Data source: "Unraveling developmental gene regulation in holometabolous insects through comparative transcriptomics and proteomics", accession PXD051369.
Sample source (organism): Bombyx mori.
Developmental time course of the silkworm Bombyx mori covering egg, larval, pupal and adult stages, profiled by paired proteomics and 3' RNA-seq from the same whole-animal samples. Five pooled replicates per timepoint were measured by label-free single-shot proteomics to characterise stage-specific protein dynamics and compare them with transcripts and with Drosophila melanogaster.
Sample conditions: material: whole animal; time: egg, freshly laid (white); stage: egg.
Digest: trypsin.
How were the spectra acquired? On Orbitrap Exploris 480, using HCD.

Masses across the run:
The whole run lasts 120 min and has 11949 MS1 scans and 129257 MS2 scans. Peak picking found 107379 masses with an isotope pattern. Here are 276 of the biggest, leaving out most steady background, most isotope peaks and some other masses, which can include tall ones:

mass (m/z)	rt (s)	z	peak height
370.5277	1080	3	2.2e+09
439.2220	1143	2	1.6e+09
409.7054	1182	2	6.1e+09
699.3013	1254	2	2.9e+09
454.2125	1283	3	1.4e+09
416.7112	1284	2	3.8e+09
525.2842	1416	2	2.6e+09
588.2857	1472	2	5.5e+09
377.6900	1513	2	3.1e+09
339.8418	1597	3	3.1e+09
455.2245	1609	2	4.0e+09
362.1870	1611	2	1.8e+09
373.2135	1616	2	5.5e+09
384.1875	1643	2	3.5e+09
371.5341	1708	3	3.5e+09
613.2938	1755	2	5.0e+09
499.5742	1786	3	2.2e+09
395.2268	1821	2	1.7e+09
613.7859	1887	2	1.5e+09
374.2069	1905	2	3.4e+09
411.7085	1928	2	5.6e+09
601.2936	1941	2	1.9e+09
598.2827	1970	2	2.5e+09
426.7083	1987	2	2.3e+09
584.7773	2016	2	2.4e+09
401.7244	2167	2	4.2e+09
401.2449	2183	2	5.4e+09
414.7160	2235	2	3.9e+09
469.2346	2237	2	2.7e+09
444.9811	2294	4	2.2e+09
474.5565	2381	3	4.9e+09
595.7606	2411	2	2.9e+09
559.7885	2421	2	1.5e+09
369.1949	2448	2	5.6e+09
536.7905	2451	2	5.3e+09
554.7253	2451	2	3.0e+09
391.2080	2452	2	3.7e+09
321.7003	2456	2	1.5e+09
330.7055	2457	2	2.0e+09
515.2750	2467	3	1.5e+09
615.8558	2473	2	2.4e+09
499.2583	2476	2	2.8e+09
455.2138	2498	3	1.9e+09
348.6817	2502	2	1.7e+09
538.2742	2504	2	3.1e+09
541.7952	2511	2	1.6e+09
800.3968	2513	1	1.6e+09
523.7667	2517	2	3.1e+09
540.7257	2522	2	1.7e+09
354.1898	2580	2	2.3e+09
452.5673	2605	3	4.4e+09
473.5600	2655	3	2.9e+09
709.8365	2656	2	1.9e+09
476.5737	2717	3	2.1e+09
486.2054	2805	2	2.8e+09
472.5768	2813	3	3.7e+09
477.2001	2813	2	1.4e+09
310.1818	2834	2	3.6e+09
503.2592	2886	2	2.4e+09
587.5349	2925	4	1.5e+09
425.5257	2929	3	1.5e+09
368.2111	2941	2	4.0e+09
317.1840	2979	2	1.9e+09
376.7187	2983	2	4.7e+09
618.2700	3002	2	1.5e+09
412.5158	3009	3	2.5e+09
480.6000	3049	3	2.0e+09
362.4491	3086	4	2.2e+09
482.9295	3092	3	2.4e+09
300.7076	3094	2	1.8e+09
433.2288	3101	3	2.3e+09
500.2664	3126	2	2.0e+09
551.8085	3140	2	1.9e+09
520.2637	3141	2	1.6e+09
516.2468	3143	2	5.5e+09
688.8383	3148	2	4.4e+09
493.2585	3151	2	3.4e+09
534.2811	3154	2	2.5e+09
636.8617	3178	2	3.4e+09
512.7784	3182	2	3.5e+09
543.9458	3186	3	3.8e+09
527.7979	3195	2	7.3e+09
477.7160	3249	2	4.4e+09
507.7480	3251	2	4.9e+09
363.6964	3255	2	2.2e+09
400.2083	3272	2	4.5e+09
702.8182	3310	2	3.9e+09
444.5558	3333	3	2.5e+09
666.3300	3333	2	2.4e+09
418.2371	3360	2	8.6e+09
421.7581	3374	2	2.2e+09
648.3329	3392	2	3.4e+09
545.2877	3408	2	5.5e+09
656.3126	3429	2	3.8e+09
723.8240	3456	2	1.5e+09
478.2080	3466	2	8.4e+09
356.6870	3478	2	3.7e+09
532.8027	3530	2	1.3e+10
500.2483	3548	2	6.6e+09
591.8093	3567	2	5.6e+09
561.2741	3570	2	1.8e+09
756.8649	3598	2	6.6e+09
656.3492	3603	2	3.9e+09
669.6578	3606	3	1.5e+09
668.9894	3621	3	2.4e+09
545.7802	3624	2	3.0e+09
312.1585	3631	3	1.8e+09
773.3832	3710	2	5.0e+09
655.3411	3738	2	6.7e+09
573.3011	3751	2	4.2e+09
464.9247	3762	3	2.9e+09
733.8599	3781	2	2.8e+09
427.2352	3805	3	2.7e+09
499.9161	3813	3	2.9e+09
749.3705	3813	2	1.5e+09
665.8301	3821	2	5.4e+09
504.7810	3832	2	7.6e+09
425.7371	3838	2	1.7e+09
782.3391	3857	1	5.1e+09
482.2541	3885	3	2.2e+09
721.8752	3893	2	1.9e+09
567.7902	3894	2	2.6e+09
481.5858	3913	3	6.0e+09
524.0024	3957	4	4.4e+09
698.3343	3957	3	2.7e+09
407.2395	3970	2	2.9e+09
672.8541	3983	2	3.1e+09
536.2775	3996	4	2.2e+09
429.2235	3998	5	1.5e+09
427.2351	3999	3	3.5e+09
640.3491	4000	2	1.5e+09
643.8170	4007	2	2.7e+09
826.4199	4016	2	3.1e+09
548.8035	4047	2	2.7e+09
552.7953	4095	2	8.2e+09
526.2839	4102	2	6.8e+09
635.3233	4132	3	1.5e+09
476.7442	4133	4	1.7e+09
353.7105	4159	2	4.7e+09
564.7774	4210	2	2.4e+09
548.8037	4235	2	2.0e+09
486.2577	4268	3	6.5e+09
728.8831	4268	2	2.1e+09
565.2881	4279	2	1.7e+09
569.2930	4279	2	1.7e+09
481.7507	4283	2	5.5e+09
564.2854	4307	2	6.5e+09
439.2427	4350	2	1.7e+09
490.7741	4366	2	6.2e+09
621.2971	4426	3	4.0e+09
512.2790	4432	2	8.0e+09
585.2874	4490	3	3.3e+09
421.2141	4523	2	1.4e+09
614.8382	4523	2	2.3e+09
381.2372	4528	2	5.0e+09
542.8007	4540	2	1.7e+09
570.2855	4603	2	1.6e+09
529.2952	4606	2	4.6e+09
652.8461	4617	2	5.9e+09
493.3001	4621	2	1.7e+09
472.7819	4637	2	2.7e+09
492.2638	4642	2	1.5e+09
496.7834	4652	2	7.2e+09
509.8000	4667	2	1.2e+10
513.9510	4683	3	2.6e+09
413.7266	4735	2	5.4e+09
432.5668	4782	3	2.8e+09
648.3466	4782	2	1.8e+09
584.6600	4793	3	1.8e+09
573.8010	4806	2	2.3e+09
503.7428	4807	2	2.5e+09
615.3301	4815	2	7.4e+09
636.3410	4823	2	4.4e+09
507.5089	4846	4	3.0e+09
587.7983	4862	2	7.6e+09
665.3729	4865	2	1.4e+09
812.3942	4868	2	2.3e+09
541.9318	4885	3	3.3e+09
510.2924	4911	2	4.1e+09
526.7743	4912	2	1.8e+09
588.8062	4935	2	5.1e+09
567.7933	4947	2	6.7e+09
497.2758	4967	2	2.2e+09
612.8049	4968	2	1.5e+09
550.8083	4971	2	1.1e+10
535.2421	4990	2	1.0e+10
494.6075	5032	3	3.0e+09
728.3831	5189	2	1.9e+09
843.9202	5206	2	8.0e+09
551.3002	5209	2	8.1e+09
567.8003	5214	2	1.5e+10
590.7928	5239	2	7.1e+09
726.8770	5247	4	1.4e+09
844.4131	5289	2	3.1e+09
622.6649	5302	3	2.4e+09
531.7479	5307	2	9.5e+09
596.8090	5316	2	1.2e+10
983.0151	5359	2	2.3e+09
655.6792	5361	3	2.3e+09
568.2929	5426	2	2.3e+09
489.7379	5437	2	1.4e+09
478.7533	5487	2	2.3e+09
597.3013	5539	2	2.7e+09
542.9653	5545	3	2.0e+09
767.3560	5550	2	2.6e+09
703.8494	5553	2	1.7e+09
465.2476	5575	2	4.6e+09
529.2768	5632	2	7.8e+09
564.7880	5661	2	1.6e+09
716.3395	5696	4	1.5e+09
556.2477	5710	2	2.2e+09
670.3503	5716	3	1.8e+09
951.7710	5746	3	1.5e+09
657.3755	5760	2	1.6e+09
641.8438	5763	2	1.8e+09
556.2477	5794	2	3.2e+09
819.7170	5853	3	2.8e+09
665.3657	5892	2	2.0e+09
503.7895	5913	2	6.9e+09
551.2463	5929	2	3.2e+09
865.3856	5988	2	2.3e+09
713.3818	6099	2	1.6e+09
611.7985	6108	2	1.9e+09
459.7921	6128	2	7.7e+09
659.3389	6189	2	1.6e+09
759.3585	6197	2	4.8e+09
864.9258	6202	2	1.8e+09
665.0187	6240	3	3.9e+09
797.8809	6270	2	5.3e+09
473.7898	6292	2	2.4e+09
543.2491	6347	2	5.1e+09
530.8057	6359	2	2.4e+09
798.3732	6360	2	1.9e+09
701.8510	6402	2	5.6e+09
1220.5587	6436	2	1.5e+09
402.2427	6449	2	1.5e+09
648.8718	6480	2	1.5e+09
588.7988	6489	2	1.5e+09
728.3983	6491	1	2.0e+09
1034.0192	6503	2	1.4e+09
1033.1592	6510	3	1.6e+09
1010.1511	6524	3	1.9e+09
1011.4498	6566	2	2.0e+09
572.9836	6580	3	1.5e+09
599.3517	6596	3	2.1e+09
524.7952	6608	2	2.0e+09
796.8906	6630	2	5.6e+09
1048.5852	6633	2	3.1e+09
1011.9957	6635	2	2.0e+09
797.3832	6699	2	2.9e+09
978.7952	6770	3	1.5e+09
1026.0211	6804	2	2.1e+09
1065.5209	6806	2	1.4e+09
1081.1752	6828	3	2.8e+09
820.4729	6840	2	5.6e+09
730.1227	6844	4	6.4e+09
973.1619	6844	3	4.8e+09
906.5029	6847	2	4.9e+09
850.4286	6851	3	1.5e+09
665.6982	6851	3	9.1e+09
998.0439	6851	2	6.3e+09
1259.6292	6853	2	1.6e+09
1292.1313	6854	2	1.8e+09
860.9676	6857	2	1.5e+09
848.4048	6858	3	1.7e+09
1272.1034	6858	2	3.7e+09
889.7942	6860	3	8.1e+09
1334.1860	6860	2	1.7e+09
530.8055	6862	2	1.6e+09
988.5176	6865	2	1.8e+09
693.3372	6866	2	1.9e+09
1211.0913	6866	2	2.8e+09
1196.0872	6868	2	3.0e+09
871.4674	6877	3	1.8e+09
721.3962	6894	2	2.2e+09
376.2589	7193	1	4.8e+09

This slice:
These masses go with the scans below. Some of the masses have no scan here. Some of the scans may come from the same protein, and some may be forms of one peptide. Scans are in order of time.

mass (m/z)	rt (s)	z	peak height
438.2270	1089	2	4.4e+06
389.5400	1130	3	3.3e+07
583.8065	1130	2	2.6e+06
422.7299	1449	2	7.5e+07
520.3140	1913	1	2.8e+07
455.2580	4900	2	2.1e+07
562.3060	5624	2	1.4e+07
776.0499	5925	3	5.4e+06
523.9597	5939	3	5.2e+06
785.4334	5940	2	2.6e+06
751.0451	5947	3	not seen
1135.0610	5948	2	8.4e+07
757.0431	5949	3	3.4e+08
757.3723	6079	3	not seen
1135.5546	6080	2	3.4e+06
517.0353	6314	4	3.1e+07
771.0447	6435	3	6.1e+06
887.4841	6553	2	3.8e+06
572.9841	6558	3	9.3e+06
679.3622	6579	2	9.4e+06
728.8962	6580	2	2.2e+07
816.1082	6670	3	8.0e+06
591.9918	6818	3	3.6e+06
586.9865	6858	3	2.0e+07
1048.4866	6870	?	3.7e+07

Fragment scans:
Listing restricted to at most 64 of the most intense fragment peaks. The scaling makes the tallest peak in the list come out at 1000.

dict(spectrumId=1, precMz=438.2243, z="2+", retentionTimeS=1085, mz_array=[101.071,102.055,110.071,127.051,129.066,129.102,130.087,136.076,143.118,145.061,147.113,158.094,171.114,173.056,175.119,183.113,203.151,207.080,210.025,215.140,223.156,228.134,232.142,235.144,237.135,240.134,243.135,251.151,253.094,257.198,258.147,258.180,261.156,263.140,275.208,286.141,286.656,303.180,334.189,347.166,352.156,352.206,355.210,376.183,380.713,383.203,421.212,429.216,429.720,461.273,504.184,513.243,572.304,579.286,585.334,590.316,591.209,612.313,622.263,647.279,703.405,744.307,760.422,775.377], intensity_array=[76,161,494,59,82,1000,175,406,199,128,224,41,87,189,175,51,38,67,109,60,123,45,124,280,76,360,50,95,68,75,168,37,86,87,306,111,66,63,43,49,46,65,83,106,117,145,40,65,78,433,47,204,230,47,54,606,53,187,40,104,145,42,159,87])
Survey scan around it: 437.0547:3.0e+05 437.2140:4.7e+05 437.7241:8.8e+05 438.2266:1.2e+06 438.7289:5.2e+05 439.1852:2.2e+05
Annotated peaks: [(102.055, "Imm-E"), (129.102, "y1-H2O"), (130.087, "y1-NH3"), (145.061, "a2"), (147.113, "y1"), (173.056, "b2"), (257.198, "y2-H2O"), (258.147, "a3"), (258.180, "y2-NH3"), (275.208, "y2"), (286.141, "b3"), (286.656, "y5-H2O^2"), (352.206, "y6^2"), (380.713, "y7^2"), (429.720, "precursor-NH3^2"), (461.273, "y4"), (572.304, "y5-H2O"), (590.316, "y5"), (703.405, "y6"), (760.422, "y7")]
Interpretation: N[+0.9840]GLEGEKK
Posterior probability: 0.90
Not ruled out: none found
From: Apolipophorin protein (I, G1UIS8)

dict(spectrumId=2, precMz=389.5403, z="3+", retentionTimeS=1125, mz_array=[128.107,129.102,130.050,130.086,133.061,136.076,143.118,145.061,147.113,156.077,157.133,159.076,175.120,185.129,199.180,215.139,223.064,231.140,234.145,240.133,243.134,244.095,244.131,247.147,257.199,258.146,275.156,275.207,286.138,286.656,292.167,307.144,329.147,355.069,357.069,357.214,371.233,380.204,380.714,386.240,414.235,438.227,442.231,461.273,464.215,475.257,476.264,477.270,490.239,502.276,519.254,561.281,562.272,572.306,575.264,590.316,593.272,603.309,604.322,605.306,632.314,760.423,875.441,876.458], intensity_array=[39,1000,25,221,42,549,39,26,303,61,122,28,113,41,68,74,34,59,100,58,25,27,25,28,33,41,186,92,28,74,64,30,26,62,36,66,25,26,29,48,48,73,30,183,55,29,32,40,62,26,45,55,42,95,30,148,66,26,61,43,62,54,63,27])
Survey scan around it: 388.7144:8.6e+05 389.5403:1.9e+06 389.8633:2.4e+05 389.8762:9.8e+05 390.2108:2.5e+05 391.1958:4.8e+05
Relative to scan 1, the neutral mass is about 291.17 Da heavier. Shared peaks include that scan's y1, y2, y4, y5, y7 and y7^2. Shifted by that mass: that scan's b2 to 464.215 (b4 here).
Annotated peaks: [(129.102, "y1-H2O"), (130.086, "y1-NH3"), (136.076, "Imm-Y"), (147.113, "y1"), (231.140, "y4^2"), (257.199, "y2-H2O"), (275.207, "y2"), (286.138, "internal-N[+0.9840]GL"), (286.656, "y5-H2O^2"), (292.167, "b2"), (380.714, "y7^2"), (386.240, "y3-H2O"), (414.235, "internal-KN[+0.9840]GL"), (438.227, "y8^2"), (461.273, "y4"), (464.215, "b4"), (502.276, "y9^2"), (572.306, "y5-H2O"), (590.316, "y5"), (760.423, "y7"), (875.441, "y8")]
Interpretation: YKN[+0.9840]GLEGEKK
Posterior probability: 0.99
Not ruled out: none found
From: Apolipophorin protein (I, G1UIS8)

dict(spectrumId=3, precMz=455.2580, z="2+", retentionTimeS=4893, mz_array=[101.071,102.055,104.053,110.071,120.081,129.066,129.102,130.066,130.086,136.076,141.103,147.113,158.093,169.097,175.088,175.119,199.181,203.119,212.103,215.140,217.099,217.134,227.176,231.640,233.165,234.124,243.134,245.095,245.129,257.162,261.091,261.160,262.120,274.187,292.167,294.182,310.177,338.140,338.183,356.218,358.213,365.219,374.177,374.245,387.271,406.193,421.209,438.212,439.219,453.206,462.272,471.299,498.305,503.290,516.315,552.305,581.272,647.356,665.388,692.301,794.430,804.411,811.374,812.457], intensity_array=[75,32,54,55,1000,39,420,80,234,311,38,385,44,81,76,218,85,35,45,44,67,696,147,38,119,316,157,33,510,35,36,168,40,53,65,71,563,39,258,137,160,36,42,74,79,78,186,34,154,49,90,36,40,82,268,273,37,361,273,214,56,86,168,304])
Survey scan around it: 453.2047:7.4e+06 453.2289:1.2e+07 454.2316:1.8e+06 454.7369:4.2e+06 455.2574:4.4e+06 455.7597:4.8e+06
Annotated peaks: [(102.055, "Imm-E"), (120.081, "Imm-F"), (129.102, "y1-H2O"), (130.086, "y1-NH3"), (136.076, "Imm-Y"), (147.113, "y1"), (199.181, "internal-IL-CO"), (215.140, "internal-LE-CO"), (217.134, "a2"), (227.176, "internal-IL"), (233.165, "internal-FI-CO"), (243.134, "internal-LE"), (245.129, "b2"), (261.160, "internal-FI"), (292.167, "y2-H2O"), (310.177, "y2"), (356.218, "internal-ILE"), (358.213, "b3"), (374.245, "internal-FIL"), (421.209, "y3-H2O"), (439.219, "y3"), (471.299, "b4"), (503.290, "internal-FILE"), (552.305, "y4"), (665.388, "y5"), (812.457, "y6")]
Interpretation: PFILEYK
Posterior probability: 0.99
Not ruled out: none found
From: Apolipophorin protein (I, G1UIS8)

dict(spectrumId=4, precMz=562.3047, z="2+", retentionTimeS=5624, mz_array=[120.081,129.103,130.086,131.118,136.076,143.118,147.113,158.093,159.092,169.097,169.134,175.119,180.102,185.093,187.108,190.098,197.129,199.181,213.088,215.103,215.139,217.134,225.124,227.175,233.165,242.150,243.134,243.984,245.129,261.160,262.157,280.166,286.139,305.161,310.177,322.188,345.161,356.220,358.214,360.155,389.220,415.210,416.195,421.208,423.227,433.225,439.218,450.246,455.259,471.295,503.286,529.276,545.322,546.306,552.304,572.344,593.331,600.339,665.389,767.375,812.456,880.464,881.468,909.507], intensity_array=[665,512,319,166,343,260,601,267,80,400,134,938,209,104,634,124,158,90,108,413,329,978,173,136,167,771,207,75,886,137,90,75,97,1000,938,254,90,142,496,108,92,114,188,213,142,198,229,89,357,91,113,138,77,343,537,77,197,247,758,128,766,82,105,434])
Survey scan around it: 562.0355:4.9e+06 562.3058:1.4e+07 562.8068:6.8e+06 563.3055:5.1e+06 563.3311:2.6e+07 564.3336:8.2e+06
Compared with scan 3, the neutral mass is about 214.09 Da heavier. The peaks in common include that scan's y1, y2, y3, y4, y5 and y6.
Annotated peaks: [(120.081, "Imm-F"), (129.103, "y1-H2O"), (130.086, "y1-NH3"), (136.076, "Imm-Y"), (147.113, "y1"), (187.108, "a2"), (215.103, "b2"), (310.177, "y2"), (356.220, "internal-ILE"), (358.214, "internal-PFI"), (360.155, "internal-DPF"), (421.208, "y3-H2O"), (439.218, "y3"), (455.259, "y7^2"), (471.295, "internal-PFIL"), (503.286, "internal-FILE"), (552.304, "y4"), (600.339, "internal-PFILE"), (665.389, "y5"), (812.456, "y6"), (909.507, "y7")]
Interpretation: VDPFILEYK
Posterior probability: 0.99
Not ruled out: none found
From: Apolipophorin protein (I, G1UIS8)

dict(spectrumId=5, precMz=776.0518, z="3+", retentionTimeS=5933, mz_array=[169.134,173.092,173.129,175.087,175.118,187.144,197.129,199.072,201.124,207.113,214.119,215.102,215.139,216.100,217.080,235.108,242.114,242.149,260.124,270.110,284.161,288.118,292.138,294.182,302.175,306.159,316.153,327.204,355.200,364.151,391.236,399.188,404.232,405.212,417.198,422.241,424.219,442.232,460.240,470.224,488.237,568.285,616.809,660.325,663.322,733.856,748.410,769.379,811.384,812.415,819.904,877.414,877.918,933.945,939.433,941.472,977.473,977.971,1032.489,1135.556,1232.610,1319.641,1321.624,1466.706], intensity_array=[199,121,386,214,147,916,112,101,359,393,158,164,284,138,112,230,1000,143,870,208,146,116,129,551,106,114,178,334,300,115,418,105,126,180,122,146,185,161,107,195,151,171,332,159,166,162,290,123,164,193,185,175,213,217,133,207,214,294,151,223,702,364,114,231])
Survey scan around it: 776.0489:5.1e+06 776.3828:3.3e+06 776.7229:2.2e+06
Annotated peaks: [(173.092, "internal-AT"), (173.129, "internal-IS-CO"), (187.144, "internal-TI-CO"), (197.129, "internal-TI-H2O"), (199.072, "internal-DT-H2O"), (201.124, "internal-IS"), (207.113, "internal-FS-CO"), (215.139, "internal-TI"), (217.080, "internal-DT"), (235.108, "internal-FS"), (242.114, "b3-H2O"), (242.149, "internal-LQ"), (260.124, "b3"), (270.110, "internal-DTA-H2O"), (288.118, "internal-DTA"), (292.138, "internal-PH[+57.0215]"), (294.182, "y2"), (316.153, "internal-SLD"), (355.200, "b4-H2O"), (404.232, "y3-H2O"), (405.212, "y3-NH3"), (417.198, "internal-SLDT"), (422.241, "y3"), (442.232, "b5-H2O"), (460.240, "b5"), (568.285, "y8^2"), (616.809, "y9^2"), (660.325, "y10^2"), (733.856, "y11^2"), (769.379, "y12^2"), (811.384, "y13-NH3^2"), (819.904, "y13^2"), (877.414, "y14^2"), (877.918, "y14^2 iso1"), (941.472, "y7"), (977.473, "y16^2"), (977.971, "y16^2 iso1"), (1135.556, "y8"), (1232.610, "y9"), (1319.641, "y10"), (1466.706, "y11")]
Interpretation: SATISLDTAFSPH[+57.0215]ENYLQFK
Posterior probability: 0.90
Not ruled out: none found
From: Apolipophorin protein (I, G1UIS8)

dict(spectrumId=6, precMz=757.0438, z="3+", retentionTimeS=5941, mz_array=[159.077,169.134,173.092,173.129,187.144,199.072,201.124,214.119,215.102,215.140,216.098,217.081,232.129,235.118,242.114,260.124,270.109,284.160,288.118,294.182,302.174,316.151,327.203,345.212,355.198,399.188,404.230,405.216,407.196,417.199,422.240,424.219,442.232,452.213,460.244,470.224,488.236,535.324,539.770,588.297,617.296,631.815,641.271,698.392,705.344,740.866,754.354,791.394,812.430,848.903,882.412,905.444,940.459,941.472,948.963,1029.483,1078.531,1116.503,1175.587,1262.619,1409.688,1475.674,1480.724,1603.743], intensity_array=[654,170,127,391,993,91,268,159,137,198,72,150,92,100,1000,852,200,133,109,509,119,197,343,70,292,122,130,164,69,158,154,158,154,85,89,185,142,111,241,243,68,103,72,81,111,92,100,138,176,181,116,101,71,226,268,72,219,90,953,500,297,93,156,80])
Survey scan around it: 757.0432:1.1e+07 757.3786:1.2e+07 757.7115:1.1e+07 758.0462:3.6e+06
Against scan 5, the neutral mass is about 57.02 Da lighter. Shared peaks include that scan's b3, b5, y2, y3 and y7. Moved by the same mass, divided by the ion's charge: scan 5's y8 to 1078.531, y8^2 to 539.770, y9 to 1175.587, y9^2 to 588.297, y10 to 1262.619.
Annotated peaks: [(159.077, "b2"), (173.092, "internal-AT"), (173.129, "internal-IS-CO"), (187.144, "internal-TI-CO"), (199.072, "internal-DT-H2O"), (201.124, "internal-IS"), (215.140, "internal-TI"), (217.081, "internal-DT"), (232.129, "a3"), (235.118, "internal-PH"), (242.114, "b3-H2O"), (260.124, "b3"), (270.109, "internal-DTA-H2O"), (284.160, "internal-TIS-H2O"), (288.118, "internal-DTA"), (294.182, "y2"), (302.174, "internal-TIS"), (316.151, "internal-SLD"), (355.198, "b4-H2O"), (404.230, "y3-H2O"), (405.216, "y3-NH3"), (407.196, "internal-TAFS"), (417.199, "internal-SLDT"), (422.240, "y3"), (442.232, "b5-H2O"), (460.244, "b5"), (535.324, "y4"), (539.770, "y8^2"), (588.297, "y9^2"), (631.815, "y10^2"), (641.271, "internal-PHENY"), (698.392, "y5"), (705.344, "y11^2"), (740.866, "y12^2"), (754.354, "internal-PHENYL"), (791.394, "y13^2"), (812.430, "y6"), (848.903, "y14^2"), (905.444, "y15^2"), (941.472, "y7"), (948.963, "y16^2"), (1078.531, "y8"), (1175.587, "y9"), (1262.619, "y10"), (1409.688, "y11"), (1480.724, "y12")]
Interpretation: SATISLDTAFSPHENYLQFK
Posterior probability: 0.99
Not ruled out: none found
From: Apolipophorin protein (I, G1UIS8)

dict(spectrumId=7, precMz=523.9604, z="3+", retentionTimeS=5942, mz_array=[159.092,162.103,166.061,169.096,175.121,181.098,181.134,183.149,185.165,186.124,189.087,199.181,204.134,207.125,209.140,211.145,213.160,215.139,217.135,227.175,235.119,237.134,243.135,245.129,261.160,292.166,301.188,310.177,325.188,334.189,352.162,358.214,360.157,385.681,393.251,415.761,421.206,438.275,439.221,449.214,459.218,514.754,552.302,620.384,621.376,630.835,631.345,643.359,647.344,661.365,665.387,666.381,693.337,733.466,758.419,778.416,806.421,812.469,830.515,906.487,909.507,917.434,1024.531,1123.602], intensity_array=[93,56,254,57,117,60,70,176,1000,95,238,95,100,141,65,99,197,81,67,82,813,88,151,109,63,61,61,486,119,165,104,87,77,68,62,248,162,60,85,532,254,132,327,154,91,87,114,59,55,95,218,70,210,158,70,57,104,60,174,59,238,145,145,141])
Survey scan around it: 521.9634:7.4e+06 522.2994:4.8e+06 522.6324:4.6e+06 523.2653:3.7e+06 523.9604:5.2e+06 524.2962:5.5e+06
Relative to scan 4, the neutral mass is about 446.26 Da heavier. The peaks in common include that scan's y2, y3, y4, y5 and y7. Moved by the same mass: scan 4's b2 to 661.365 (b6 here).
Annotated peaks: [(185.165, "a2"), (213.160, "b2"), (292.166, "y2-H2O"), (310.177, "y2"), (334.189, "internal-VPH"), (352.162, "internal-HVD"), (358.214, "internal-PFI"), (360.157, "internal-DPF"), (421.206, "y3-H2O"), (439.221, "y3"), (449.214, "internal-PHVD"), (552.302, "y4"), (630.835, "y10^2"), (643.359, "b6-H2O"), (661.365, "b6"), (665.387, "y5"), (693.337, "internal-PHVDPF"), (758.419, "b7"), (909.507, "y7"), (1024.531, "y8"), (1123.602, "y9")]
Interpretation: LVPHVDPFILEYK
Posterior probability: 0.99
Not ruled out: none found
From: Apolipophorin protein (I, G1UIS8)

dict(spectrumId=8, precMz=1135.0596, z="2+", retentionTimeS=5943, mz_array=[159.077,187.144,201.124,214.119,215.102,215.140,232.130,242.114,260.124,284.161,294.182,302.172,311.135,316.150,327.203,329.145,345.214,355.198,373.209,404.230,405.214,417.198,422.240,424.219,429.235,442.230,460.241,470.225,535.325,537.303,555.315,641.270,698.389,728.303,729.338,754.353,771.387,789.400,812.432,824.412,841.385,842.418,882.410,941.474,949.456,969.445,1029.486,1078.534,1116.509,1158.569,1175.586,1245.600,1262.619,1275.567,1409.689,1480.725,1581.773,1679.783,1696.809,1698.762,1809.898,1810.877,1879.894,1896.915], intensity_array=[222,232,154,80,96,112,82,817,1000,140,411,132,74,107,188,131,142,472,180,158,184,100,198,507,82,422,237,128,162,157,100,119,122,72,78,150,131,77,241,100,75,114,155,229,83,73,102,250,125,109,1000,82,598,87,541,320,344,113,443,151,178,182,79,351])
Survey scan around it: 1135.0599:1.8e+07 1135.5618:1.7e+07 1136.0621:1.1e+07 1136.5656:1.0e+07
Same neutral mass as scan 6, at another charge and at about the same time. Shared peaks include that scan's y5, y6, y7, y8, y9, y10, y11 and y12.
Annotated peaks: [(159.077, "b2"), (187.144, "internal-TI-CO"), (201.124, "internal-IS"), (215.140, "internal-TI"), (232.130, "a3"), (242.114, "b3-H2O"), (260.124, "b3"), (284.161, "internal-TIS-H2O"), (294.182, "y2"), (302.172, "internal-TIS"), (316.150, "internal-SLD"), (345.214, "a4"), (355.198, "b4-H2O"), (373.209, "b4"), (404.230, "y3-H2O"), (405.214, "y3-NH3"), (417.198, "internal-SLDT"), (422.240, "y3"), (429.235, "internal-ISLD"), (442.230, "b5-H2O"), (460.241, "b5"), (535.325, "y4"), (555.315, "b6-H2O"), (641.270, "internal-PHENY"), (698.389, "y5"), (754.353, "internal-PHENYL"), (771.387, "b8-H2O"), (789.400, "b8"), (812.432, "y6"), (941.474, "y7"), (1078.534, "y8"), (1158.569, "y9-NH3"), (1175.586, "y9"), (1245.600, "y10-NH3"), (1262.619, "y10"), (1409.689, "y11"), (1480.725, "y12"), (1581.773, "y13"), (1679.783, "y14-NH3"), (1696.809, "y14"), (1809.898, "y15"), (1879.894, "y16-NH3"), (1896.915, "y16")]
Interpretation: SATISLDTAFSPHENYLQFK
Posterior probability: 0.99
Not ruled out: none found
From: Apolipophorin protein (I, G1UIS8)

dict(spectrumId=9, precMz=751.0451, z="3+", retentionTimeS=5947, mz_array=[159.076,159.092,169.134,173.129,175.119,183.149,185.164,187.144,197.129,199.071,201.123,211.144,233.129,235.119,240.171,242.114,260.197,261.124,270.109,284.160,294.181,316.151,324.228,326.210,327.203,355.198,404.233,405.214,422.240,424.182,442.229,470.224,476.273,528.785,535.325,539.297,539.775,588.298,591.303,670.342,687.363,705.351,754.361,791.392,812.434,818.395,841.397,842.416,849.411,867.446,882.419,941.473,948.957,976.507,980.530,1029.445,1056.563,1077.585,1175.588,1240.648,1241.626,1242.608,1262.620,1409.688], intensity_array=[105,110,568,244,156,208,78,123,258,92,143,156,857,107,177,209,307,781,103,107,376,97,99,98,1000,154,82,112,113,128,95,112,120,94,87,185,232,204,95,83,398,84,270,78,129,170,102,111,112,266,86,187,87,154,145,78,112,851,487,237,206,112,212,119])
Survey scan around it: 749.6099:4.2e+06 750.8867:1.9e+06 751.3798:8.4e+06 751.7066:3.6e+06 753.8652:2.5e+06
Annotated peaks: [(159.076, "b2"), (242.114, "b3"), (284.160, "internal-T[-18.0106]IS"), (294.181, "y2"), (316.151, "internal-SLD"), (327.203, "a4"), (355.198, "b4"), (404.233, "y3-H2O"), (405.214, "y3-NH3"), (422.240, "y3"), (442.229, "b5"), (535.325, "y4"), (539.775, "y8^2"), (588.298, "y9^2"), (670.342, "b7"), (705.351, "y11^2"), (791.392, "y13^2"), (812.434, "y6"), (941.473, "y7"), (948.957, "y16^2"), (1175.588, "y9"), (1262.620, "y10"), (1409.688, "y11")]
Interpretation: SAT[-18.0106]ISLDTAFSPHENYLQFK
Posterior probability: 0.50
Not ruled out: SATISLD[-18.0106]TAFSPHENYLQFK - 0.20; SATIS[-18.0106]LDTAFSPHENYLQFK - 0.10; S[-18.0106]ATISLDTAFSPHENYLQFK - 0.05
The fragments leave the site open.
From: Apolipophorin protein (I, G1UIS8)

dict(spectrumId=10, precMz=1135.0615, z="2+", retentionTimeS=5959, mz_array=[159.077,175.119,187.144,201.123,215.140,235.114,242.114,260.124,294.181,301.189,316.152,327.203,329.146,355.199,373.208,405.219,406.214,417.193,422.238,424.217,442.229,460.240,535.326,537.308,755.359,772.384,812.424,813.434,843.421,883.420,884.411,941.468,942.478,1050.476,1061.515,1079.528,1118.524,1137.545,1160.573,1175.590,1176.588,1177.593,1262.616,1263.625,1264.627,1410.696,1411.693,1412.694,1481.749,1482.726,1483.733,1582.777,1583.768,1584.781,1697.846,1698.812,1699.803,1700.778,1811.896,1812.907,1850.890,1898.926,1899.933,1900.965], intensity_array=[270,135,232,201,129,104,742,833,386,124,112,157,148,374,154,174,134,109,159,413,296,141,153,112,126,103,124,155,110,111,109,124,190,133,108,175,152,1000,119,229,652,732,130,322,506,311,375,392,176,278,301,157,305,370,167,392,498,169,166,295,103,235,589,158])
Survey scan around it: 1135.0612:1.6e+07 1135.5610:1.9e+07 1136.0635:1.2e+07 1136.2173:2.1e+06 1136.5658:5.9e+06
Same neutral mass as scan 6, at another charge and at about the same time. The peaks in common include scan 6's b5, y2, y3, y4, y6, y7, y9 and y10.
Annotated peaks: [(159.077, "b2"), (242.114, "b3-H2O"), (260.124, "b3"), (294.181, "y2"), (316.152, "internal-SLD"), (355.199, "b4-H2O"), (373.208, "b4"), (405.219, "y3-NH3"), (422.238, "y3"), (442.229, "b5-H2O"), (460.240, "b5"), (535.326, "y4"), (812.424, "y6"), (941.468, "y7"), (1061.515, "y8-NH3"), (1175.590, "y9"), (1262.616, "y10")]
Interpretation: SATISLDTAFSPHENYLQFK
Posterior probability: 0.99
Not ruled out: none found
From: Apolipophorin protein (I, G1UIS8)

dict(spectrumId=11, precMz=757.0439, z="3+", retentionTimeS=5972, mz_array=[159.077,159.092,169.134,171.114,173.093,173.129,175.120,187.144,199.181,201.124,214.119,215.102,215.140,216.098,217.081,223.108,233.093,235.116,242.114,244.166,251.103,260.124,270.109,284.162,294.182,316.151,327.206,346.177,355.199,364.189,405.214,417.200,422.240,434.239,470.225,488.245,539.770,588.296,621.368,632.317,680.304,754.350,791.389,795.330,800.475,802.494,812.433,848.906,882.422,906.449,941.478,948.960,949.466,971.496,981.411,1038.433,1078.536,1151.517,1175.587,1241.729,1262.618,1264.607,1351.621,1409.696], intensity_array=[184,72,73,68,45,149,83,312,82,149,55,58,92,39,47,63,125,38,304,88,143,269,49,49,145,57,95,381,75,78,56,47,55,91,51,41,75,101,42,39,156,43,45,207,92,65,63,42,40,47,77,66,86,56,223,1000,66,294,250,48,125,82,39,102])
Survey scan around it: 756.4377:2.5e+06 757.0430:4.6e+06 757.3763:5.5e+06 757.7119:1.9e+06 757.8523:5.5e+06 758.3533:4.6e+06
Same precursor as scan 6. Recurring here: that scan's y8^2, y9, y9^2, y10, y11, y13^2, y14^2 and y16^2.
Annotated peaks: [(159.077, "b2"), (242.114, "b3-H2O"), (260.124, "b3"), (294.182, "y2"), (316.151, "internal-SLD"), (355.199, "b4-H2O"), (405.214, "y3-NH3"), (417.200, "internal-SLDT"), (422.240, "y3"), (539.770, "y8^2"), (588.296, "y9^2"), (754.350, "internal-PHENYL"), (791.389, "y13^2"), (812.433, "y6"), (848.906, "y14^2"), (941.478, "y7"), (948.960, "y16^2"), (949.466, "y16^2 iso1"), (1078.536, "y8"), (1175.587, "y9"), (1262.618, "y10"), (1409.696, "y11")]
Interpretation: SATISLDTAFSPHENYLQFK
Posterior probability: 0.99
Not ruled out: none found
From: Apolipophorin protein (I, G1UIS8)

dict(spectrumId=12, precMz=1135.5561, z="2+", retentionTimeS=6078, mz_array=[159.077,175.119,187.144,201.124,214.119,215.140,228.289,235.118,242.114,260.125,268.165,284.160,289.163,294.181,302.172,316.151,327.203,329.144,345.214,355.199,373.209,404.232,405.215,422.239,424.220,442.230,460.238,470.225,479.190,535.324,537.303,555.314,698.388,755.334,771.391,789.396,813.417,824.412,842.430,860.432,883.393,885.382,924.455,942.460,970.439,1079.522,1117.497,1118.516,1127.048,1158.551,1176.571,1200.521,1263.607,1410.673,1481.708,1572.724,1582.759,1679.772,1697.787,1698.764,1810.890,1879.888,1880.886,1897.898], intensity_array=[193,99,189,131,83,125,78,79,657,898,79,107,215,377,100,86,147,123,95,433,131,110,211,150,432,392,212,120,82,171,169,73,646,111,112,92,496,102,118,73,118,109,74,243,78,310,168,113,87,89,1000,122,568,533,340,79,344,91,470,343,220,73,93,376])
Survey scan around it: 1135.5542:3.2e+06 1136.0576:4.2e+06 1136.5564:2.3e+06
Against scan 11, the neutral mass is about 0.99 Da heavier. The peaks in common include that scan's b2, b3, y2 and y3. Moved by the same mass: that scan's y6 to 813.417, y7 to 942.460, y8 to 1079.522, y9 to 1176.571, y10 to 1263.607.
Annotated peaks: [(159.077, "b2"), (187.144, "internal-TI-CO"), (201.124, "internal-IS"), (215.140, "internal-TI"), (235.118, "internal-PH"), (242.114, "b3-H2O"), (260.125, "b3"), (284.160, "internal-TIS-H2O"), (294.181, "y2"), (302.172, "internal-TIS"), (316.151, "internal-SLD"), (345.214, "a4"), (355.199, "b4-H2O"), (373.209, "b4"), (404.232, "y3-H2O"), (405.215, "y3-NH3"), (422.239, "y3"), (442.230, "b5-H2O"), (460.238, "b5"), (479.190, "internal-PHEN[+0.9840]"), (535.324, "y4"), (555.314, "b6-H2O"), (698.388, "y5"), (755.334, "internal-PHEN[+0.9840]YL"), (771.391, "b8-H2O"), (789.396, "b8"), (813.417, "y6"), (842.430, "b9-H2O"), (860.432, "b9"), (924.455, "y7-H2O"), (942.460, "y7"), (1079.522, "y8"), (1127.048, "precursor-NH3^2"), (1158.551, "y9-H2O"), (1176.571, "y9"), (1263.607, "y10"), (1410.673, "y11"), (1481.708, "y12"), (1572.724, "b15"), (1582.759, "y13"), (1679.772, "y14-H2O"), (1697.787, "y14"), (1879.888, "y16-H2O"), (1880.886, "y16-NH3"), (1897.898, "y16")]
Interpretation: SATISLDTAFSPHEN[+0.9840]YLQFK
Posterior probability: 0.99
Not ruled out: none found
From: Apolipophorin protein (I, G1UIS8)

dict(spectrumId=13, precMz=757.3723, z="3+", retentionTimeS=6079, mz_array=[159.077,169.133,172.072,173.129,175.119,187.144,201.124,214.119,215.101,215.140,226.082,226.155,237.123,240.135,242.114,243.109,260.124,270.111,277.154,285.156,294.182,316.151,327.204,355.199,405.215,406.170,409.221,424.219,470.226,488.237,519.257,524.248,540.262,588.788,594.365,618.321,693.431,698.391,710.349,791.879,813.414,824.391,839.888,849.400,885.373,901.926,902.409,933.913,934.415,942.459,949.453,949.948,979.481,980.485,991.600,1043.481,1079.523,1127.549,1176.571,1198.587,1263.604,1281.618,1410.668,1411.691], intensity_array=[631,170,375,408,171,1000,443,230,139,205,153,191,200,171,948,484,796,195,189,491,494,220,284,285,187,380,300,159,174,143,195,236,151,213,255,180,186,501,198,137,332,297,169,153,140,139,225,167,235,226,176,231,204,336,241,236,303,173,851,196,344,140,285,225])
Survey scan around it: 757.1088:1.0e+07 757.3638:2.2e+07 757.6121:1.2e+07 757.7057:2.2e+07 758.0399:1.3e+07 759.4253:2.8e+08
Same neutral mass as scan 12, at another charge and at about the same time. The peaks in common include that scan's y2, y5, y6, y7, y8, y9, y10 and y11.
Annotated peaks: [(159.077, "b2"), (242.114, "b3-H2O"), (260.124, "b3"), (277.154, "y2-NH3"), (294.182, "y2"), (316.151, "internal-SLD"), (355.199, "b4-H2O"), (405.215, "y3-NH3"), (540.262, "y8^2"), (588.788, "y9^2"), (698.391, "y5"), (791.879, "y13^2"), (813.414, "y6"), (849.400, "y14^2"), (942.459, "y7"), (949.453, "y16^2"), (949.948, "y16^2 iso1"), (1079.523, "y8"), (1176.571, "y9"), (1263.604, "y10"), (1410.668, "y11")]
Interpretation: SATISLDTAFSPHEN[+0.9840]YLQFK
Posterior probability: 0.98
Not ruled out: none found
From: Apolipophorin protein (I, G1UIS8)

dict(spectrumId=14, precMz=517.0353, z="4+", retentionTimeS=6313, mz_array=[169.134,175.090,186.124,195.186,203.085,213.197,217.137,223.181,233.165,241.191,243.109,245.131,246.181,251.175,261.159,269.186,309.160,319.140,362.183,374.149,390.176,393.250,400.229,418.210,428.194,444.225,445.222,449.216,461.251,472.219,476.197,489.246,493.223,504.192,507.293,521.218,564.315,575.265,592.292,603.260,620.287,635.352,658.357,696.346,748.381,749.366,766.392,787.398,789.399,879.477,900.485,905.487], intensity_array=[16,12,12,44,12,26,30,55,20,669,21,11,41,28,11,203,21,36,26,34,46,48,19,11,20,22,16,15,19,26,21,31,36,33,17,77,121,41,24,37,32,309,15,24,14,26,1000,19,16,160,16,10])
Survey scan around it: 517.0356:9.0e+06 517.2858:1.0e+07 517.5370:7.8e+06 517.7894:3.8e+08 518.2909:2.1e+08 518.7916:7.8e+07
Annotated peaks: [(233.165, "a2"), (261.159, "b2"), (507.293, "y7^2"), (658.357, "y4"), (787.398, "y5"), (900.485, "y6"), (905.487, "b8")]
Interpretation: FLVPHVDPFILEYK[+57.0215]YK
Posterior probability: 0.30
Not ruled out: FLVPHVDPFILEYKYK[+57.0215] - 0.05
The fragments leave the site open.
From: Apolipophorin protein (I, G1UIS8), if the peptide is right

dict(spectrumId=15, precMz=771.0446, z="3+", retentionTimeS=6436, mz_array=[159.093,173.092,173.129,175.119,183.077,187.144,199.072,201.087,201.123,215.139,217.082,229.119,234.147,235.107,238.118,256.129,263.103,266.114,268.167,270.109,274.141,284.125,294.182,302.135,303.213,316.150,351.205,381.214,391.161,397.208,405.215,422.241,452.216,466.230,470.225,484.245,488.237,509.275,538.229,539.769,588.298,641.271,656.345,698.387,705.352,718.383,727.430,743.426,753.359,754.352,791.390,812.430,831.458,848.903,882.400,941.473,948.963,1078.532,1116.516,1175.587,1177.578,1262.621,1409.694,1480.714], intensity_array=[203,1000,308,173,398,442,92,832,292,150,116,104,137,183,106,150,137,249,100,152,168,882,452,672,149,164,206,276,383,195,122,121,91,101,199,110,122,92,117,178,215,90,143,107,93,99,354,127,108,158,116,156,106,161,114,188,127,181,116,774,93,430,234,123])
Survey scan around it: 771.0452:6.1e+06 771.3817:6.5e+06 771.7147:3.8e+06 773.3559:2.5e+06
Relative to scan 5, the neutral mass is about 15.02 Da lighter. Shared peaks include that scan's y2, y3 and y7.
Annotated peaks: [(173.092, "a2"), (173.129, "internal-IS-CO"), (183.077, "b2-H2O"), (187.144, "internal-TI-CO"), (199.072, "internal-DT-H2O"), (201.087, "b2"), (201.123, "internal-IS"), (215.139, "internal-TI"), (217.082, "internal-DT"), (229.119, "internal-LD"), (235.107, "internal-FS"), (268.167, "y4^2"), (274.141, "a3"), (284.125, "b3-H2O"), (294.182, "y2"), (302.135, "b3"), (316.150, "internal-SLD"), (397.208, "b4-H2O"), (405.215, "y3-NH3"), (422.241, "y3"), (484.245, "b5-H2O"), (539.769, "y8^2"), (588.298, "y9^2"), (641.271, "internal-PHENY"), (698.387, "y5"), (705.352, "y11^2"), (754.352, "internal-PHENYL"), (791.390, "y13^2"), (812.430, "y6"), (848.903, "y14^2"), (941.473, "y7"), (948.963, "y16^2"), (1078.532, "y8"), (1175.587, "y9"), (1262.621, "y10"), (1409.694, "y11"), (1480.714, "y12")]
Interpretation: [+42.0106]-SATISLDTAFSPHENYLQFK
Posterior probability: 0.90
Not ruled out: none found
From: Apolipophorin protein (I, G1UIS8)

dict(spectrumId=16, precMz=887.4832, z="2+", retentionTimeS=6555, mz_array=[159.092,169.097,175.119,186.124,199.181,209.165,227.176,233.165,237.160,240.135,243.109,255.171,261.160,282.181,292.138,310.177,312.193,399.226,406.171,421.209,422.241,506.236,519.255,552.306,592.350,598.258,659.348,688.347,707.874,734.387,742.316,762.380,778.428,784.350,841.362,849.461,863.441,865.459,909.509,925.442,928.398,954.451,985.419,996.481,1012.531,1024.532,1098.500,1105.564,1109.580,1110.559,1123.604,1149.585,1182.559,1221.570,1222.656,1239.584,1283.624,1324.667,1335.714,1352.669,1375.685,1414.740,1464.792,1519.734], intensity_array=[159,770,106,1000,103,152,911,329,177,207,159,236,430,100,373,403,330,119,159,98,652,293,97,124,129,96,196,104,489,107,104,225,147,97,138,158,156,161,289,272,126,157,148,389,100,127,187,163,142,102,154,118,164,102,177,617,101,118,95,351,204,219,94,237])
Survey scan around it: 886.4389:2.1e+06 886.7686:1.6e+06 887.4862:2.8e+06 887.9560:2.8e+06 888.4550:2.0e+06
Compared with scan 7, this peptide measures about 204.09 Da heavier. Shared peaks include that scan's y2, y4, y7, y8 and y9. Moved by the same mass: scan 7's b6 to 865.459 (b7 here).
Annotated peaks: [(233.165, "a2"), (261.160, "b2"), (310.177, "y2"), (421.209, "y3-H2O"), (506.236, "internal-PH[+57.0215]VD"), (552.306, "y4"), (659.348, "y10^2"), (707.874, "y11^2"), (865.459, "b7"), (909.509, "y7"), (1024.532, "y8"), (1109.580, "b9"), (1123.604, "y9"), (1222.656, "b10"), (1414.740, "y11"), (1464.792, "b12")]
Interpretation: FLVPH[+57.0215]VDPFILEYK
Posterior probability: 0.90
Not ruled out: none found
From: Apolipophorin protein (I, G1UIS8)

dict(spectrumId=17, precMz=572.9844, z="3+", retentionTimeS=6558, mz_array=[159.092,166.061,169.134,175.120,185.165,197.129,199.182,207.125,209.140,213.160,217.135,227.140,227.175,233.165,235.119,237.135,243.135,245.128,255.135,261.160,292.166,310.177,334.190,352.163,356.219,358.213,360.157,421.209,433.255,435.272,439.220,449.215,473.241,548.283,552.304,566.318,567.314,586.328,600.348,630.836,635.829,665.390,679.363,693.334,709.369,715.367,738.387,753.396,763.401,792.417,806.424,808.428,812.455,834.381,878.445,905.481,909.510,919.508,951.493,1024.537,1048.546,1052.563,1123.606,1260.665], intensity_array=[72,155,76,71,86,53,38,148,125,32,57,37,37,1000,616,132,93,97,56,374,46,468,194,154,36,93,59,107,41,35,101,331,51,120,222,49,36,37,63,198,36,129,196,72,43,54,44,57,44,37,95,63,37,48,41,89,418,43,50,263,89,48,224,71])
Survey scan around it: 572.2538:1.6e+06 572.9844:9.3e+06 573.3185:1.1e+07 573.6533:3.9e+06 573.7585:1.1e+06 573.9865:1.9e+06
Compared with scan 16, this peptide measures about 57.02 Da lighter. The peaks in common include scan 16's b2, y2, y4, y7, y8 and y9. Shifted by that mass, divided by the ion's charge: that scan's b9 to 1052.563, y10^2 to 630.836, y11^2 to 679.363.
Annotated peaks: [(169.134, "internal-VP-CO"), (185.165, "internal-LV-CO"), (197.129, "internal-VP"), (199.182, "internal-IL-CO"), (207.125, "internal-PH-CO"), (209.140, "internal-HV-CO"), (213.160, "internal-LV"), (217.135, "internal-PF-CO"), (227.175, "internal-IL"), (233.165, "a2"), (235.119, "internal-PH"), (237.135, "internal-HV"), (243.135, "internal-LE"), (245.128, "internal-PF"), (261.160, "b2"), (292.166, "y2-H2O"), (310.177, "y2"), (334.190, "internal-VPH"), (352.163, "internal-HVD"), (356.219, "internal-ILE"), (358.213, "internal-PFI"), (360.157, "internal-DPF"), (421.209, "y3-H2O"), (433.255, "internal-VPHV"), (439.220, "y3"), (449.215, "internal-PHVD"), (473.241, "internal-DPFI"), (552.304, "y4"), (567.314, "precursor-NH3^3"), (630.836, "y10^2"), (665.390, "y5"), (679.363, "y11^2"), (693.334, "internal-PHVDPF"), (763.401, "internal-PFILEY"), (812.455, "y6"), (905.481, "b8"), (909.510, "y7"), (1024.537, "y8"), (1052.563, "b9"), (1123.606, "y9"), (1260.665, "y10")]
Interpretation: FLVPHVDPFILEYK
Posterior probability: 0.99
Not ruled out: none found
From: Apolipophorin protein (I, G1UIS8)

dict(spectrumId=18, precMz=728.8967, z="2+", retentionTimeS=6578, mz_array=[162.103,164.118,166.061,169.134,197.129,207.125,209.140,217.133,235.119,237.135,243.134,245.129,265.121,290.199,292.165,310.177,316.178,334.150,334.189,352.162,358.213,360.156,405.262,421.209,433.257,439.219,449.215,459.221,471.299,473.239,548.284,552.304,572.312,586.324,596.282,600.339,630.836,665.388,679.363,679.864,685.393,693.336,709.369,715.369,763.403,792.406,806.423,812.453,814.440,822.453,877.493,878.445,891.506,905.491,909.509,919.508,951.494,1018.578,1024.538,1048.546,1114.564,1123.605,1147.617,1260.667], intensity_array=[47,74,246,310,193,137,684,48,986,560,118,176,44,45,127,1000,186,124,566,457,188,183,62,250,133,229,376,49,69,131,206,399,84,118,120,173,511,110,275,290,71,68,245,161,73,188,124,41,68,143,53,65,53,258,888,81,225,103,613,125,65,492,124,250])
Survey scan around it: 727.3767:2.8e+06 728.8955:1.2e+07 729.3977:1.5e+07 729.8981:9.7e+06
Relative to scan 7, this peptide measures about 113.08 Da lighter. Recurring here: scan 7's y2, y3, y4, y5, y7, y8, y9 and y10^2. Shifted by that mass: scan 7's b6 to 548.284 (b5 here).
Annotated peaks: [(169.134, "a2"), (197.129, "b2"), (207.125, "internal-PH-CO"), (209.140, "internal-HV-CO"), (217.133, "internal-PF-CO"), (235.119, "internal-PH"), (237.135, "internal-HV"), (243.134, "internal-LE"), (245.129, "internal-PF"), (292.165, "y2-H2O"), (310.177, "y2"), (316.178, "b3-H2O"), (334.189, "b3"), (352.162, "internal-HVD"), (358.213, "internal-PFI"), (360.156, "internal-DPF"), (405.262, "a4"), (421.209, "y3-H2O"), (433.257, "b4"), (439.219, "y3"), (449.215, "internal-PHVD"), (471.299, "internal-PFIL"), (473.239, "internal-DPFI"), (548.284, "b5"), (552.304, "y4"), (600.339, "internal-PFILE"), (630.836, "y10^2"), (665.388, "y5"), (679.363, "y11^2"), (679.864, "y11^2 iso1"), (693.336, "internal-PHVDPF"), (763.403, "internal-PFILEY"), (792.406, "b7"), (812.453, "y6"), (877.493, "a8"), (891.506, "y7-H2O"), (905.491, "b8"), (909.509, "y7"), (1018.578, "b9"), (1024.538, "y8"), (1123.605, "y9"), (1147.617, "b10"), (1260.667, "y10")]
Interpretation: VPHVDPFILEYK
Posterior probability: 0.99
Not ruled out: none found
From: Apolipophorin protein (I, G1UIS8)

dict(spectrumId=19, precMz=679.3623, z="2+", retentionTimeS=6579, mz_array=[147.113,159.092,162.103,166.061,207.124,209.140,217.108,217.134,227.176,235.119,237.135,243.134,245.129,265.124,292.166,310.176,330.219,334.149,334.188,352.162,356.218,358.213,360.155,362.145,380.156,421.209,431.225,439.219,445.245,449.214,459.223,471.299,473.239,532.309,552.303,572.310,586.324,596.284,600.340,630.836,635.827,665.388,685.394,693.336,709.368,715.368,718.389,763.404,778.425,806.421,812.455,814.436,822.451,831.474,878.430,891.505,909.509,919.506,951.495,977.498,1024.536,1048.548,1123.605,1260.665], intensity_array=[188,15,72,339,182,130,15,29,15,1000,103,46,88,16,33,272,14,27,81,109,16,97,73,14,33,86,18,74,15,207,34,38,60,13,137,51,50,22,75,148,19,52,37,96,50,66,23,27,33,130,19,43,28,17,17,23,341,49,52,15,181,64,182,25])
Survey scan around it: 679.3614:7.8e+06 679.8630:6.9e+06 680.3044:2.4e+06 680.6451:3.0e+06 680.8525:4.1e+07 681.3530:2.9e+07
Against scan 18, the neutral mass is about 99.07 Da lighter. The two peak together, so the shorter may have broken off the longer in the ion source. Shared peaks include scan 18's y4, y5, y6, y7, y8, y9, y10 and y10^2. Shifted by that mass: that scan's b3 to 235.119 (b2 here), b4 to 334.188 (b3 here), b5 to 449.214 (b4 here), b7 to 693.336 (b6 here), b8 to 806.421 (b7 here).
Annotated peaks: [(147.113, "y1"), (207.124, "a2"), (209.140, "internal-HV-CO"), (217.108, "b2-H2O"), (217.134, "internal-PF-CO"), (227.176, "internal-IL"), (235.119, "b2"), (237.135, "internal-HV"), (243.134, "internal-LE"), (245.129, "internal-PF"), (292.166, "y2-H2O"), (310.176, "y2"), (334.188, "b3"), (352.162, "internal-HVD"), (356.218, "internal-ILE"), (358.213, "internal-PFI"), (360.155, "internal-DPF"), (421.209, "y3-H2O"), (439.219, "y3"), (449.214, "b4"), (459.223, "internal-VDPF"), (471.299, "internal-PFIL"), (473.239, "internal-DPFI"), (552.303, "y4"), (600.340, "internal-PFILE"), (630.836, "y10^2"), (665.388, "y5"), (693.336, "b6"), (763.404, "internal-PFILEY"), (778.425, "a7"), (806.421, "b7"), (812.455, "y6"), (891.505, "y7-H2O"), (909.509, "y7"), (919.506, "b8"), (1024.536, "y8"), (1048.548, "b9"), (1123.605, "y9"), (1260.665, "y10")]
Interpretation: PHVDPFILEYK
Posterior probability: 0.99
Not ruled out: none found
From: Apolipophorin protein (I, G1UIS8)

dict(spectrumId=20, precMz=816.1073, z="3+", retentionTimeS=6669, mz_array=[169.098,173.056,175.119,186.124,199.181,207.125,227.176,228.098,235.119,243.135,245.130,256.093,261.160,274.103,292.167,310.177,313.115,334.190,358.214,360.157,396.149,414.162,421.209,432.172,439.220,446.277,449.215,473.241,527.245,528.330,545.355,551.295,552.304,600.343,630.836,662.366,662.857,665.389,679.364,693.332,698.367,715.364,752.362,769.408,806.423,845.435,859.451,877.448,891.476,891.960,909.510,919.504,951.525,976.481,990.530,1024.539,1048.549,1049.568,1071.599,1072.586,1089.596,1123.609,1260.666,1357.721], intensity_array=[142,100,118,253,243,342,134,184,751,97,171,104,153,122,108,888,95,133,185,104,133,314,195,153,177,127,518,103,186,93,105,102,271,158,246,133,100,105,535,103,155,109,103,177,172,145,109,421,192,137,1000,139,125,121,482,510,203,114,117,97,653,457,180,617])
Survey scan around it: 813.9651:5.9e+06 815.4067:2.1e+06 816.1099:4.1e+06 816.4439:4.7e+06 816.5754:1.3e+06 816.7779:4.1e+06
Relative to scan 16, this peptide measures about 672.35 Da heavier. Recurring here: scan 16's y2, y4, y7, y8 and y9.
Annotated peaks: [(173.056, "b2"), (199.181, "internal-IL-CO"), (207.125, "internal-PH-CO"), (227.176, "internal-IL"), (235.119, "internal-PH"), (243.135, "internal-LE"), (245.130, "internal-PF"), (256.093, "b3-H2O"), (261.160, "internal-FL"), (274.103, "b3"), (292.167, "y2-H2O"), (310.177, "y2"), (313.115, "b4-H2O"), (334.190, "internal-VPH"), (358.214, "internal-PFI"), (360.157, "internal-DPF"), (414.162, "b5-H2O"), (421.209, "y3-H2O"), (432.172, "b5"), (439.220, "y3"), (446.277, "internal-IK[+57.0215]F"), (449.215, "internal-PHVD"), (473.241, "internal-DPFI"), (527.245, "b6-H2O"), (552.304, "y4"), (600.343, "internal-PFILE"), (630.836, "y10^2"), (665.389, "y5"), (679.364, "y11^2"), (769.408, "b14^2"), (877.448, "b8"), (891.476, "b16^2"), (909.510, "y7"), (951.525, "y15^2"), (990.530, "b9"), (1024.539, "y8"), (1089.596, "b10"), (1123.609, "y9"), (1260.666, "y10"), (1357.721, "y11")]
Interpretation: DGTGTIK[+57.0215]FLVPHVDPFILEYK
Posterior probability: 0.75
Not ruled out: none found
From: Apolipophorin protein (I, G1UIS8), if the peptide is right

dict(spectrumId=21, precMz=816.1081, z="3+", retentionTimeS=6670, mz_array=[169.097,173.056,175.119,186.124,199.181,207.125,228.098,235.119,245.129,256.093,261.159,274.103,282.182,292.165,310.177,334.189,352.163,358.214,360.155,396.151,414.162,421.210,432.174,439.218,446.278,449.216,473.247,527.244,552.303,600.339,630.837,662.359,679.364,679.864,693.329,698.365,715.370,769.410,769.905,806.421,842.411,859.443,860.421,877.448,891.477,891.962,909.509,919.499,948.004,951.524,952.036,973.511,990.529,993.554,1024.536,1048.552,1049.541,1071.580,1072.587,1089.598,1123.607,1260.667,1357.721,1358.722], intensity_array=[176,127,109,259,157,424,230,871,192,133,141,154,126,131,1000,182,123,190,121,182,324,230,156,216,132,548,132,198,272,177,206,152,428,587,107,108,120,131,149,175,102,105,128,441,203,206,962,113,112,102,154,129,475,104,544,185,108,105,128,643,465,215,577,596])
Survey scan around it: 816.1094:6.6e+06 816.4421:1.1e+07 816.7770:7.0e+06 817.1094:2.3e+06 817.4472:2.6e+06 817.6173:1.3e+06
Compared with scan 16, this peptide measures about 672.35 Da heavier. The peaks in common include scan 16's y2, y4, y7, y8 and y9.
Annotated peaks: [(173.056, "b2"), (207.125, "internal-PH-CO"), (235.119, "internal-PH"), (245.129, "internal-PF"), (256.093, "b3-H2O"), (261.159, "internal-FL"), (274.103, "b3"), (292.165, "y2-H2O"), (310.177, "y2"), (334.189, "internal-VPH"), (352.163, "internal-HVD"), (358.214, "internal-PFI"), (360.155, "internal-DPF"), (414.162, "b5-H2O"), (421.210, "y3-H2O"), (432.174, "b5"), (439.218, "y3"), (446.278, "internal-IK[+57.0215]F"), (449.216, "internal-PHVD"), (527.244, "b6-H2O"), (552.303, "y4"), (600.339, "internal-PFILE"), (630.837, "y10^2"), (662.359, "b12^2"), (679.364, "y11^2"), (679.864, "y11^2 iso1"), (769.410, "b14^2"), (769.905, "b14^2 iso1"), (860.421, "b8-NH3"), (877.448, "b8"), (909.509, "y7"), (948.004, "b17^2"), (951.524, "y15^2"), (990.529, "b9"), (1024.536, "y8"), (1071.580, "b10-H2O"), (1072.587, "b10-H2O iso1"), (1089.598, "b10"), (1123.607, "y9"), (1260.667, "y10"), (1357.721, "y11"), (1358.722, "y11 iso1")]
Interpretation: DGTGTIK[+57.0215]FLVPHVDPFILEYK
Posterior probability: 0.75
Not ruled out: none found
From: Apolipophorin protein (I, G1UIS8), if the peptide is right

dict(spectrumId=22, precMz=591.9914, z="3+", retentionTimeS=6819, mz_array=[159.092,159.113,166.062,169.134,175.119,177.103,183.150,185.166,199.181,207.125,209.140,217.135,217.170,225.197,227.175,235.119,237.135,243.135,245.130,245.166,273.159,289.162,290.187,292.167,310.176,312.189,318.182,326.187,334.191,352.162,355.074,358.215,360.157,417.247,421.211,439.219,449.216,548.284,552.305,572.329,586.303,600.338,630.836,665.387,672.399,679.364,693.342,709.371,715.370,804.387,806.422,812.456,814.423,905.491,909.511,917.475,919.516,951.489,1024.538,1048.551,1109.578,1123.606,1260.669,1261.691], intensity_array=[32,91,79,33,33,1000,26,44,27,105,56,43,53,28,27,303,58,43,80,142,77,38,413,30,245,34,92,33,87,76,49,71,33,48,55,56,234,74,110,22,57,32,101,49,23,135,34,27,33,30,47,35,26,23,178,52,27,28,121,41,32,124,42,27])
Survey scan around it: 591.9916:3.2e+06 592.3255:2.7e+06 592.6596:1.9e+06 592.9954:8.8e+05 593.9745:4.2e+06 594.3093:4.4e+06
The same neutral mass as scan 16, in a different charge state, but 4 min later. A modification may sit on another residue here, which would move the fragments between the two sites. Shared peaks include scan 16's b9, y2, y4, y7, y8 and y9.
Annotated peaks: [(177.103, "a1"), (199.181, "internal-IL-CO"), (207.125, "internal-PH-CO"), (209.140, "internal-HV-CO"), (217.135, "internal-PF-CO"), (227.175, "internal-IL"), (235.119, "internal-PH"), (237.135, "internal-HV"), (243.135, "internal-LE"), (245.130, "internal-PF"), (290.187, "a2"), (292.167, "y2-H2O"), (310.176, "y2"), (318.182, "b2"), (326.187, "b5^2"), (352.162, "internal-HVD"), (358.215, "internal-PFI"), (360.157, "internal-DPF"), (417.247, "b3"), (421.211, "y3-H2O"), (439.219, "y3"), (449.216, "internal-PHVD"), (552.305, "y4"), (600.338, "internal-PFILE"), (630.836, "y10^2"), (665.387, "y5"), (679.364, "y11^2"), (812.456, "y6"), (814.423, "b13^2"), (909.511, "y7"), (1024.538, "y8"), (1109.578, "b9"), (1123.606, "y9"), (1260.669, "y10")]
Interpretation: [+57.0215]-FLVPHVDPFILEYK
Posterior probability: 0.70
Not ruled out: none found
From: Apolipophorin protein (I, G1UIS8), if the peptide is right

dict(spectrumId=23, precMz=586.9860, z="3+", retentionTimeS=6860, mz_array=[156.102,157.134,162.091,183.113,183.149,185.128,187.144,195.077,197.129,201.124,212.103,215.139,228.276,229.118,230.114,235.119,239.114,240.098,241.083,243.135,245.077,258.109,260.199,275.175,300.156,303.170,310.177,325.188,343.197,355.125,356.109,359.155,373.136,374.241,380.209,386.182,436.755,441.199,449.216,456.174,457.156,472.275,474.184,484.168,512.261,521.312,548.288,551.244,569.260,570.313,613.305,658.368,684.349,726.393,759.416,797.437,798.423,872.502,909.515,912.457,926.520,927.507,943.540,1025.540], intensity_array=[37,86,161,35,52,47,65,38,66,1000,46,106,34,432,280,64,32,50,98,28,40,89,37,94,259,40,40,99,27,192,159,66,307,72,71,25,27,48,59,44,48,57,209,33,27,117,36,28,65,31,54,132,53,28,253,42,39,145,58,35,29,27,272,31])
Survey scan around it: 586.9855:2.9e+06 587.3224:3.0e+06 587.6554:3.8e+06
Annotated peaks: no assignments
Interpretation: no confident match

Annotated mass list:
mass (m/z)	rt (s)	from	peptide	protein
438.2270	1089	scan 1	N[+0.9840]GLEGEKK	I
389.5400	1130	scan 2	YKN[+0.9840]GLEGEKK	I
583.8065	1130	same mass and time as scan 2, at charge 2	YKN[+0.9840]GLEGEKK	I
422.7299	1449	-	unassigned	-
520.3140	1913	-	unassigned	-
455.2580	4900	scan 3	PFILEYK	I
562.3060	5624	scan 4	VDPFILEYK	I
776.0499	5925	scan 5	SATISLDTAFSPH[+57.0215]ENYLQFK	I
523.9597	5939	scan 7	LVPHVDPFILEYK	I
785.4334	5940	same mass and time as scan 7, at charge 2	LVPHVDPFILEYK	I
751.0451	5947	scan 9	SAT[-18.0106]ISLDTAFSPHENYLQFK (site uncertain)	I
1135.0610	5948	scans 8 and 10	SATISLDTAFSPHENYLQFK	I
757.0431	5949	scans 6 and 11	SATISLDTAFSPHENYLQFK	I
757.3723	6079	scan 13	SATISLDTAFSPHEN[+0.9840]YLQFK	I
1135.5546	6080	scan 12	SATISLDTAFSPHEN[+0.9840]YLQFK	I
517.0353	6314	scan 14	FLVPHVDPFILEYK[+57.0215]YK (only a guess)	I, if the peptide is right
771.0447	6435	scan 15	[+42.0106]-SATISLDTAFSPHENYLQFK	I
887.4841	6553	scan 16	FLVPH[+57.0215]VDPFILEYK	I
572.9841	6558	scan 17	FLVPHVDPFILEYK	I
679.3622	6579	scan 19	PHVDPFILEYK	I
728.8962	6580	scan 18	VPHVDPFILEYK	I
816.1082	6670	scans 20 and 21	DGTGTIK[+57.0215]FLVPHVDPFILEYK (uncertain)	I, if the peptide is right
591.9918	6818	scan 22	[+57.0215]-FLVPHVDPFILEYK (uncertain)	I, if the peptide is right
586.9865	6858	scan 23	unassigned	-
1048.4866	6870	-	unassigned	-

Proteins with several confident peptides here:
- Scans 1, 2, 3, 4, 5, 6, 7, 8, 9, 10, 11, 12, 13, 15, 16, 17, 18 and 19: 9 peptides of Apolipophorin protein (I, G1UIS8). These scans cover residues 1770-1793 and 1808-1827 of its 3317 residues. Scans 14, 20, 21 and 22 may belong here too.